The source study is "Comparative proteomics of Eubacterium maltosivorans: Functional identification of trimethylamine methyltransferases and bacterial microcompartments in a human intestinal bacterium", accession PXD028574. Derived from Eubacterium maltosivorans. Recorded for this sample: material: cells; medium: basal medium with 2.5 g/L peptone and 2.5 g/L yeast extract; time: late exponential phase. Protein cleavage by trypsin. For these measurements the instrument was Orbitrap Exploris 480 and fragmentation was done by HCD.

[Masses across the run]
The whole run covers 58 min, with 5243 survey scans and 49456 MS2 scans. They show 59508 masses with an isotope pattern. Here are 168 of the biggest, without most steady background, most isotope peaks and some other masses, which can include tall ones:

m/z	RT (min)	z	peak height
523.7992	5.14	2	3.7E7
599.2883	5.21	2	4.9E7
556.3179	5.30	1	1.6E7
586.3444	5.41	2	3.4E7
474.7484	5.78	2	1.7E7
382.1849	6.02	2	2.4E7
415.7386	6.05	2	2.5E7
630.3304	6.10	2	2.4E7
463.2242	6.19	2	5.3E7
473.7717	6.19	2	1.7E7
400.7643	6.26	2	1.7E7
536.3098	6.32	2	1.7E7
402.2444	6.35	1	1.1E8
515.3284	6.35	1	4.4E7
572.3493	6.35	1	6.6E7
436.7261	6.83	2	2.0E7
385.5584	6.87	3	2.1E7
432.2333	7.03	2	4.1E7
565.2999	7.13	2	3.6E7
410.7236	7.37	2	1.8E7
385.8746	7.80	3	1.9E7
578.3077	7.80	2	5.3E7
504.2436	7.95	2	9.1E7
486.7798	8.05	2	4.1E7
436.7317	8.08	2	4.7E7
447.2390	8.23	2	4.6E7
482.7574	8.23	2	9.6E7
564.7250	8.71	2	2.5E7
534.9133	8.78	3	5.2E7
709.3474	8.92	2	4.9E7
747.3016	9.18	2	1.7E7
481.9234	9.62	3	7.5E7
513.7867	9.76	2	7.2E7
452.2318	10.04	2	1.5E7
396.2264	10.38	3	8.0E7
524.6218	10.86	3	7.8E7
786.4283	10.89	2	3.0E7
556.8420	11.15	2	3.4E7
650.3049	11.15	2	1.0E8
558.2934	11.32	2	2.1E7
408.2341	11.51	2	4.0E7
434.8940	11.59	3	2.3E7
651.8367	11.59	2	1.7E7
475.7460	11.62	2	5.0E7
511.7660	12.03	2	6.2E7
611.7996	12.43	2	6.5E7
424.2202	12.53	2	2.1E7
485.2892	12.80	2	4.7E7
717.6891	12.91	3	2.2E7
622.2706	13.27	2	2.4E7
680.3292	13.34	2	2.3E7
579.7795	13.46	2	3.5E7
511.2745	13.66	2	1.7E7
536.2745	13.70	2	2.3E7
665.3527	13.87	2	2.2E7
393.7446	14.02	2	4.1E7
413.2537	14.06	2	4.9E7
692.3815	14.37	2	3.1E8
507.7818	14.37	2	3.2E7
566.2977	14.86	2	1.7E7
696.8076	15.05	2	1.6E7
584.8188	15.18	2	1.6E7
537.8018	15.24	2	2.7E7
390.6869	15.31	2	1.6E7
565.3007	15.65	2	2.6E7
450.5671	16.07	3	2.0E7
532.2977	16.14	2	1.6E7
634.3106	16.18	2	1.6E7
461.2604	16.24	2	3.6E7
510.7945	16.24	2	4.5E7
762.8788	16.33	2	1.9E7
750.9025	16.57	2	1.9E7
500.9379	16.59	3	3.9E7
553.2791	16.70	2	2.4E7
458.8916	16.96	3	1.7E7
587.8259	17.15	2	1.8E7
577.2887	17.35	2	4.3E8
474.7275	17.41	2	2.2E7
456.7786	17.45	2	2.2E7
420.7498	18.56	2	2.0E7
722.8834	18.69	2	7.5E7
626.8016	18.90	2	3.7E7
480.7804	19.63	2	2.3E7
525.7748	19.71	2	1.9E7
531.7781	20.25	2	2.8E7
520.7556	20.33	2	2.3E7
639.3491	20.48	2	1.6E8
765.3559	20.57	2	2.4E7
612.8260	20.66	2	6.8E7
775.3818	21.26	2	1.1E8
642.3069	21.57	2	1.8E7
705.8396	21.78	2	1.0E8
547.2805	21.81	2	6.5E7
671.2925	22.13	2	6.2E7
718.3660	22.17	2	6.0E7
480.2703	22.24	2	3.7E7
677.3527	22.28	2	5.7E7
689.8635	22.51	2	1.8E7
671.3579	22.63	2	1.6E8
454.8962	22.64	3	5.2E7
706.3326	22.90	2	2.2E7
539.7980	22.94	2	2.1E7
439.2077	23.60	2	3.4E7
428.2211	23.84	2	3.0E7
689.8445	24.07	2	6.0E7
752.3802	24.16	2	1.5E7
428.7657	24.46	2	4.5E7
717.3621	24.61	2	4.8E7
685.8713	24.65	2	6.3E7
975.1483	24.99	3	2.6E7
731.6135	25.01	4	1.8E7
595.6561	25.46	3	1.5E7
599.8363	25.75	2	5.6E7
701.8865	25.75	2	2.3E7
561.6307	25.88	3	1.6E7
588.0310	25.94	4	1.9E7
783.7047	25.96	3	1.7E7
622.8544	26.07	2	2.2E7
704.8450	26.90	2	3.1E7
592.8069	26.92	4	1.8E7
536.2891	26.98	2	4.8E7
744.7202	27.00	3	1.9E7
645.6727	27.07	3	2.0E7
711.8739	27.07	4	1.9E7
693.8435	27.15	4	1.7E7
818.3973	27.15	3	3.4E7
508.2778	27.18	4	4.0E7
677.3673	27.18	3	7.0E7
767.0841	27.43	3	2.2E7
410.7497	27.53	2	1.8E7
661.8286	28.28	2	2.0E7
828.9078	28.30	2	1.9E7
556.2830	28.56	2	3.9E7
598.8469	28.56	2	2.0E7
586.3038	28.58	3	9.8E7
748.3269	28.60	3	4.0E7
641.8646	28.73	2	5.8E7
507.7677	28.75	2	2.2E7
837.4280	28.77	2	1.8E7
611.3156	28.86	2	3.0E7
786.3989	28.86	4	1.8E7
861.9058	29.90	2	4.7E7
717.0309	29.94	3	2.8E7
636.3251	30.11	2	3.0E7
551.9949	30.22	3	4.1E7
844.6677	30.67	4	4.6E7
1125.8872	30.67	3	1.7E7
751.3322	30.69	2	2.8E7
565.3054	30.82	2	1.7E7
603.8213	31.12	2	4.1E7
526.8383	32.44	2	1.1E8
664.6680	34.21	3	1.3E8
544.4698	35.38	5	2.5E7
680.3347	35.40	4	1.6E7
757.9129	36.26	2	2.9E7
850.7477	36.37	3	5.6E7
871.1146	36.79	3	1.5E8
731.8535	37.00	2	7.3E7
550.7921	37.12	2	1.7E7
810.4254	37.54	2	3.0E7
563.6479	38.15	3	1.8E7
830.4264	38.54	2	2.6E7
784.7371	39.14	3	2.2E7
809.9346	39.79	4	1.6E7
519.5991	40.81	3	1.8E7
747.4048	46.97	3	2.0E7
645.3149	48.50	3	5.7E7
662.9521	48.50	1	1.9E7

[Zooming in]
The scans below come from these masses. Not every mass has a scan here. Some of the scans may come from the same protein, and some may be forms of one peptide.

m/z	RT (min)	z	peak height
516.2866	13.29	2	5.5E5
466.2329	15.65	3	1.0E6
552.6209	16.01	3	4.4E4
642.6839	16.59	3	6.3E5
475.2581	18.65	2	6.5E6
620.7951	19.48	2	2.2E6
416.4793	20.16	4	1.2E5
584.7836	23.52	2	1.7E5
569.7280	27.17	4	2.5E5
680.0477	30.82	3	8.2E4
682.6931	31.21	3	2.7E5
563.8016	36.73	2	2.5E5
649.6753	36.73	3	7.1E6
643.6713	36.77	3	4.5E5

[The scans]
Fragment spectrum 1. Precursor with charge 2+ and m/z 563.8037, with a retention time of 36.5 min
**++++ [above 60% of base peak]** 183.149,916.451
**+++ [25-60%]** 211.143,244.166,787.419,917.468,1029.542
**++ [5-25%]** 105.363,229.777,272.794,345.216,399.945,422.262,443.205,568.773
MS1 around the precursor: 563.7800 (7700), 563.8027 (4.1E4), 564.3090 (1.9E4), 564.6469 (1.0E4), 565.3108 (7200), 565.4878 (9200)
Best match: PLEEALETPK (99%)
From: ATP-dependent 6-phosphofructokinase (pfkA, A0A4P9C8Y5)
Assignments: y2 +PK at 244.166 | y3 +T at 345.216 | y7 at 787.419 | y8 +E at 916.451 | y9 +L at 1029.542 | b2 +PL at 211.143 | a2 at 183.149

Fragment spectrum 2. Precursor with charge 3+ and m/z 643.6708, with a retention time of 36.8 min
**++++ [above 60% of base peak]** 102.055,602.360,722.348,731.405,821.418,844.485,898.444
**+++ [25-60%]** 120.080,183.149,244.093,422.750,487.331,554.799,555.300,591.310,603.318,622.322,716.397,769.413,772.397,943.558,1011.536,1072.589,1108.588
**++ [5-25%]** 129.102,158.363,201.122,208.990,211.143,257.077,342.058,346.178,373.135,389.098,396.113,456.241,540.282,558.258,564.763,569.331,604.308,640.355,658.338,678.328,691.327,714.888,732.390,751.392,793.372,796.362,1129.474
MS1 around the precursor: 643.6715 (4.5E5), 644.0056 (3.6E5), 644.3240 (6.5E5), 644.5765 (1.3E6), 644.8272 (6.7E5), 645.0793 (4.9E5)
Best match: KGEYIMVPLEEALET(-h2o)PK (50%) / KGEYIMVPLEEALE(-h2o)TPK (40%)
Too few site-determining ions to place the modification firmly.
From: ATP-dependent 6-phosphofructokinase (pfkA, A0A4P9C8Y5)
Assignments, assuming the first: y4 at 456.241 | y5 +L at 569.331 | y6 +A at 640.355 | y7 +E at 769.413 | y8 +E at 898.444 | y9 +L at 1011.536 | y10 +P at 1108.588 | y10++ at 554.799 | b5 at 591.310 | b6 +M at 722.348 | b7 +V at 821.418 | y1-H2O at 129.102 | y7-H2O at 751.392 | imm. E at 102.055 | y10++ iso1 at 555.300

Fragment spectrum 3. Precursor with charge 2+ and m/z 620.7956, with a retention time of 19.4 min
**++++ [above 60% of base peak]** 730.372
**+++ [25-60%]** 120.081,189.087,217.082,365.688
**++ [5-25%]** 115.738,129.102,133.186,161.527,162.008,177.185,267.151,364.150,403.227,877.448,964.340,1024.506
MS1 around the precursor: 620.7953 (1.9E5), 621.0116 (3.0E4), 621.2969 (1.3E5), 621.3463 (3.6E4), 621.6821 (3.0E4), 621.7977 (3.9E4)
Best match: SEFFPTEAGQK (90%)
From: ATP-dependent 6-phosphofructokinase (pfkA, A0A4P9C8Y5)
Assignments: y4 at 403.227 | y7 +PTE at 730.372 | y7++ at 365.688 | y8 +F at 877.448 | y9 +F at 1024.506 | b2 +SE at 217.082 | b3 +F at 364.150 | y1-H2O at 129.102 | a2 at 189.087 | imm. F at 120.081

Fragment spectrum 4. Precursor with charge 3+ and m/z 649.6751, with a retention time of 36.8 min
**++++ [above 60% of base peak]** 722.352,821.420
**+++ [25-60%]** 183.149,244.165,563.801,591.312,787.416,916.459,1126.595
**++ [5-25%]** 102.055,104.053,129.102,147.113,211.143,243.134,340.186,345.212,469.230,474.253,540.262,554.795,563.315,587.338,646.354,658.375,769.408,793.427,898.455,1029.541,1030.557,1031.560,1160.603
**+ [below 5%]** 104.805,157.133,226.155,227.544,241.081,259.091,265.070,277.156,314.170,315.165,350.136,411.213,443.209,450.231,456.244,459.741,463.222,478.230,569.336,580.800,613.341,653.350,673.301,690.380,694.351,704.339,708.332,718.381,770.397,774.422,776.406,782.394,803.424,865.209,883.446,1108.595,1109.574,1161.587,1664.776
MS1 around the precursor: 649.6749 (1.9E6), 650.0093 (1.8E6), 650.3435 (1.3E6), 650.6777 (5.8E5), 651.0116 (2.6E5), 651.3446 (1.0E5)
Against scan 1, the neutral mass is about 820.41 Da heavier. The two peak together, so the shorter may have broken off the longer in the ion source. Recurring here: that scan's y2, y3, y7, y8 and y9. Shifted by that mass: scan 1's b2 to 1031.560 (b9 here).
Best match: KGEYIMVPLEEALETPK (99%)
From: ATP-dependent 6-phosphofructokinase (pfkA, A0A4P9C8Y5)
Assignments: y1 +K at 147.113 | y2 +P at 244.165 | y3 +T at 345.212 | y4 +E at 474.253 | y5 +L at 587.338 | y6 +A at 658.375 | y7 +E at 787.416 | y8 +E at 916.459 | y9 +L at 1029.541 | y10 +P at 1126.595 | y10++ at 563.801 | y11++ +V at 613.341 | b3 +KGE at 315.165 | b4 +Y at 478.230 | b5 +I at 591.312 | b6 +M at 722.352 | b7 +V at 821.420 | b7++ at 411.213 | b8++ +P at 459.741 | b9 +L at 1031.560 | b10 +E at 1160.603 | b10++ at 580.800 | y1-H2O at 129.102 | y2-H2O at 226.155 | y4-H2O at 456.244 | y7-H2O at 769.408 | y7-NH3 at 770.397 | y8-H2O at 898.455 | y10-H2O at 1108.595 | y10-NH3 at 1109.574 | y10-H2O++ at 554.795 | b6-H2O at 704.339 | a4 at 450.231 | a5 at 563.315 | a7 at 793.427 | internal PL-CO at 183.149 | internal PL at 211.143 | internal EE-H2O at 241.081 | internal LE at 243.134 | internal EE at 259.091 | internal YI at 277.156 | internal EAL at 314.170 | internal PLE at 340.186 | internal GEY at 350.136 | internal LEEA at 443.209 | internal PLEE at 469.230 | internal PLEEA at 540.262 | internal PLEEAL at 653.350 | imm. E at 102.055 | imm. M at 104.053

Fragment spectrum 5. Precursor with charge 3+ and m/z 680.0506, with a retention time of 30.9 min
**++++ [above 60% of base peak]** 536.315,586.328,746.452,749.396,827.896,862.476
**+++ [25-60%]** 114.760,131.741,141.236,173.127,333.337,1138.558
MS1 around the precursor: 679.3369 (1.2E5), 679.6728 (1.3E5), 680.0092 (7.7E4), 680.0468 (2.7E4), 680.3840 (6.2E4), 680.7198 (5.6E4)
Best match: HTAIIPITETVIYPGVASR (90%)
From: Lon protease (lon, A0A4P9C8E6)
Assignments: y6 at 586.328 | y7 +Y at 749.396 | y8 +I at 862.476 | b5 at 536.315 | b7 +PI at 746.452

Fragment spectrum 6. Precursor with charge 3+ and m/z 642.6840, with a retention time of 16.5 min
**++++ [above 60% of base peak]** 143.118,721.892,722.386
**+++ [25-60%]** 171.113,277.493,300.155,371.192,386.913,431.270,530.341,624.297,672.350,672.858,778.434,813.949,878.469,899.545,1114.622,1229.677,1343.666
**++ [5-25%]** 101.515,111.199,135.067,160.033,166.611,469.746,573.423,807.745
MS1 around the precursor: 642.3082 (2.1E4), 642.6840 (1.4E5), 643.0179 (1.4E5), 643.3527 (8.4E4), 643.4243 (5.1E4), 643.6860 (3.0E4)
Best match: AVEAIVNDNTGNVVVQRK (99%)
From: ATP-dependent 6-phosphofructokinase (pfkA, A0A4P9C8Y5)
Assignments: y3 +QRK at 431.270 | y4 +V at 530.341 | y8 at 899.545 | y10 +NT at 1114.622 | y11 +D at 1229.677 | y12++ +N at 672.350 | y13++ +V at 721.892 | y14++ +I at 778.434 | y15++ +A at 813.949 | y16++ +E at 878.469 | b2 +AV at 171.113 | b3 +E at 300.155 | b4 +A at 371.192 | a2 at 143.118

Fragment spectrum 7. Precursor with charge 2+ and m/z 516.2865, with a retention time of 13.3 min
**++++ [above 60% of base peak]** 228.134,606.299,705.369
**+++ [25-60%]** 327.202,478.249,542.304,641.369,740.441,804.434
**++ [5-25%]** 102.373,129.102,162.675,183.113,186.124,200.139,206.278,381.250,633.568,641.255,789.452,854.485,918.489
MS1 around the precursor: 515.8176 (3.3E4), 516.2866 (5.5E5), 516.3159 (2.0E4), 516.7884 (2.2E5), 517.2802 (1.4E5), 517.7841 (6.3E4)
Best match: INVVQVM(ox)GR (99%)
From: ATP-dependent 6-phosphofructokinase (pfkA, A0A4P9C8Y5)
Assignments: y4 at 478.249 | y5 +Q at 606.299 | y6 +V at 705.369 | y7 +V at 804.434 | y8 +N at 918.489 | b2 +IN at 228.134 | b3 +V at 327.202 | y5-CH4SO at 542.304 | y6-CH4SO at 641.369 | y7-CH4SO at 740.441 | y8-CH4SO at 854.485 | a2 at 200.139

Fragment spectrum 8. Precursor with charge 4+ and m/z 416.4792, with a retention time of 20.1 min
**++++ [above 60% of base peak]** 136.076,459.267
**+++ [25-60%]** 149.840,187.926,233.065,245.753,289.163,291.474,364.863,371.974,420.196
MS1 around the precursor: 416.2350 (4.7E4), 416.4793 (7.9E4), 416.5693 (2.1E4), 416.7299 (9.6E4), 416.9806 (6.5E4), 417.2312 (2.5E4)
Best match: TAIYHKIDVYGINR (60%)
From: ATP-dependent 6-phosphofructokinase (pfkA, A0A4P9C8Y5), if the peptide is right
Assignments: y2 +NR at 289.163 | y4 +GI at 459.267 | imm. Y at 136.076

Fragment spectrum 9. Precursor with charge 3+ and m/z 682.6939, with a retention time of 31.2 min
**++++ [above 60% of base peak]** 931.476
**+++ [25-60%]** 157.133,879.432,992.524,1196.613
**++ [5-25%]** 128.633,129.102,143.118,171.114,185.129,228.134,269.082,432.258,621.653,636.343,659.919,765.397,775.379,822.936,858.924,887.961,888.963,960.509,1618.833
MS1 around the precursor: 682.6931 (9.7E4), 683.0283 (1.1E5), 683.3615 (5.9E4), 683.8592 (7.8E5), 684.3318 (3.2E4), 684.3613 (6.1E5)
Best match: ALSMDADRIIGKVEDSGIR (90%)
From: NADH-quinone oxidoreductase subunit NuoF (CPZ25_002045, A0A4P9C6C5)
Assignments: y4 at 432.258 | y9 at 960.509 | y16++ at 887.961 | y17++ +S at 931.476 | b2 +AL at 185.129 | b12++ at 636.343 | y16-NH3++ at 879.432 | a2 at 157.133 | internal IG-CO at 143.118 | internal IG at 171.114

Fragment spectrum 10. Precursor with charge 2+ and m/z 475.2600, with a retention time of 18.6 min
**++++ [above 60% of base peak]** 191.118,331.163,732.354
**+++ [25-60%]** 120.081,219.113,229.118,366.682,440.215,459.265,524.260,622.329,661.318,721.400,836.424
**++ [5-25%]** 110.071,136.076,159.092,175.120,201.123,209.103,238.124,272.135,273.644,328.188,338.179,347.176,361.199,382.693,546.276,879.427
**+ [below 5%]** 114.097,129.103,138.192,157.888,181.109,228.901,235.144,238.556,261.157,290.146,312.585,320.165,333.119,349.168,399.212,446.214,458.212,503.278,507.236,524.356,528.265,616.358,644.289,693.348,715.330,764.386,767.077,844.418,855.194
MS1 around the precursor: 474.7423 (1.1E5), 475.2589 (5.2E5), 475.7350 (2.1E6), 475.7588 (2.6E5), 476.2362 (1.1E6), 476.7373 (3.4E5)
Best match: IDVYGINR (98%)
From: ATP-dependent 6-phosphofructokinase (pfkA, A0A4P9C8Y5)
Assignments: y1 +R at 175.120 | y4 +GIN at 459.265 | y5 +Y at 622.329 | y6 +V at 721.400 | y6++ at 361.199 | y7 +D at 836.424 | b2 +ID at 229.118 | b3 +V at 328.188 | y2-NH3 at 272.135 | a2 at 201.123 | imm. Y at 136.076
Further peaks fit a co-eluting peptide: AFAHYRW [z=2] - b2 at 219.113 | y3 at 524.260 | y4 at 661.318 | y5 at 732.354 | y6 at 879.427

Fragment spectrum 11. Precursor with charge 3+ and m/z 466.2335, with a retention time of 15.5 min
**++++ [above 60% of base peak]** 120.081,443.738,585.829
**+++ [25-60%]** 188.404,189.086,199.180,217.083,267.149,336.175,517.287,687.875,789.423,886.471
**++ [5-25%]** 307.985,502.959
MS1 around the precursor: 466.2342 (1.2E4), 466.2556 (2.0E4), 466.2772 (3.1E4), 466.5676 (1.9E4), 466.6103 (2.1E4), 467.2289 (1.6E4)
Compared with scan 3, this peptide measures about 156.10 Da heavier. Recurring here: scan 3's b2. Moved by the same mass, divided by the ion's charge: that scan's y7 to 886.471 (y8 here), y7++ to 443.738 (y8++ here).
Best match: SEFFPTEAGQKR (90%)
From: ATP-dependent 6-phosphofructokinase (pfkA, A0A4P9C8Y5)
Assignments: y7 at 789.423 | y8 +P at 886.471 | y8++ at 443.738 | b2 +SE at 217.083 | y6-NH3++ at 336.175 | a2 at 189.086 | imm. F at 120.081

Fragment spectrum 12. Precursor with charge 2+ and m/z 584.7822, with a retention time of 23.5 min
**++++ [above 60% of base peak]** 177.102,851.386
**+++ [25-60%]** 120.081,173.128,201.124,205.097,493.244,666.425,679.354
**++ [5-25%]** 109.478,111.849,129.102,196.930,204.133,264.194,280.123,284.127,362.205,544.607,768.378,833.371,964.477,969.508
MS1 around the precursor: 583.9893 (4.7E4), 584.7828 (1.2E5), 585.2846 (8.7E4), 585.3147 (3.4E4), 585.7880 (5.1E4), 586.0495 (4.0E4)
Best match: GFLGDSVMGTGK (90%)
From: NADH-quinone oxidoreductase subunit NuoF (CPZ25_002045, A0A4P9C6C5)
Assignments: y2 +GK at 204.133 | y4 +GT at 362.205 | y5 +M at 493.244 | y7 +SV at 679.354 | y9 +GD at 851.386 | y10 +L at 964.477 | b2 +GF at 205.097 | y1-H2O at 129.102 | y9-H2O at 833.371 | a2 at 177.102 | imm. F at 120.081

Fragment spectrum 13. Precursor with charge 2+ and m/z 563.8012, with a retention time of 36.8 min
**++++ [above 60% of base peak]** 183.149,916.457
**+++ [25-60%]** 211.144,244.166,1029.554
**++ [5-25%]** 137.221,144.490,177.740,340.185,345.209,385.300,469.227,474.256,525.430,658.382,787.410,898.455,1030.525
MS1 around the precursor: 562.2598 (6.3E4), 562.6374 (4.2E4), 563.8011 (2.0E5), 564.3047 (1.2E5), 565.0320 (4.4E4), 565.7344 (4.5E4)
Same precursor as scan 1 and at about the same time. The peaks in common include scan 1's b2, y2, y3, y7, y8 and y9.
Best match: PLEEALETPK (99%)
From: ATP-dependent 6-phosphofructokinase (pfkA, A0A4P9C8Y5)
Assignments: y2 +PK at 244.166 | y3 +T at 345.209 | y4 +E at 474.256 | y6 +AL at 658.382 | y7 +E at 787.410 | y8 +E at 916.457 | y9 +L at 1029.554 | b2 +PL at 211.144 | b3 +E at 340.185 | b4 +E at 469.227 | y8-H2O at 898.455 | a2 at 183.149

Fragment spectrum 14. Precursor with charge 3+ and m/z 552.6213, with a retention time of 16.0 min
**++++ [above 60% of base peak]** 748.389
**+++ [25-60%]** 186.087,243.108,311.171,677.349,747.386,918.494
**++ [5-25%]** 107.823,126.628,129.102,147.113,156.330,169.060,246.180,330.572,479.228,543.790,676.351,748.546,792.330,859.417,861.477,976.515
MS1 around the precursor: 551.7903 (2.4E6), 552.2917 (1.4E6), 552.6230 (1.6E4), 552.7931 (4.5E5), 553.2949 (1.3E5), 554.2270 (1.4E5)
Best match: unknown

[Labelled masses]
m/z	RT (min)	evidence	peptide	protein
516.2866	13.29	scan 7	INVVQVM(ox)GR	pfkA
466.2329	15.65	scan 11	SEFFPTEAGQKR	pfkA
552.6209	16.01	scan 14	not assigned	-
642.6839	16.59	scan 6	AVEAIVNDNTGNVVVQRK	pfkA
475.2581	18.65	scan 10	IDVYGINR	pfkA
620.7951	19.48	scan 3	SEFFPTEAGQK	pfkA
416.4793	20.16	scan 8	TAIYHKIDVYGINR (uncertain)	pfkA, if the peptide is right
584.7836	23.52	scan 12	GFLGDSVMGTGK	NADH-quinone oxidoreductase subunit NuoF (A0A4P9C6C5)
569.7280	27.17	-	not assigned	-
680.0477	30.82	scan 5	HTAIIPITETVIYPGVASR	lon
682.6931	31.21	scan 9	ALSMDADRIIGKVEDSGIR	NADH-quinone oxidoreductase subunit NuoF (A0A4P9C6C5)
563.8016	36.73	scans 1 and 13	PLEEALETPK	pfkA
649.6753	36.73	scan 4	KGEYIMVPLEEALETPK	pfkA
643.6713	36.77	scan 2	KGEYIMVPLEEALET(-h2o)PK (site uncertain)	pfkA

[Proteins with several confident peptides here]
- Scans 1, 2, 3, 4, 6, 7, 10, 11 and 13: 7 peptides of ATP-dependent 6-phosphofructokinase (pfkA, A0A4P9C8Y5). These scans cover residues 31-38, 72-83, 162-170 and 270-303 of its 318 residues. Scan 8 may belong here too.
- Scans 9 and 12: 2 peptides of NADH-quinone oxidoreductase subunit NuoF (CPZ25_002045, A0A4P9C6C5). These scans cover residues 144-162 and 255-266 of its 599 residues.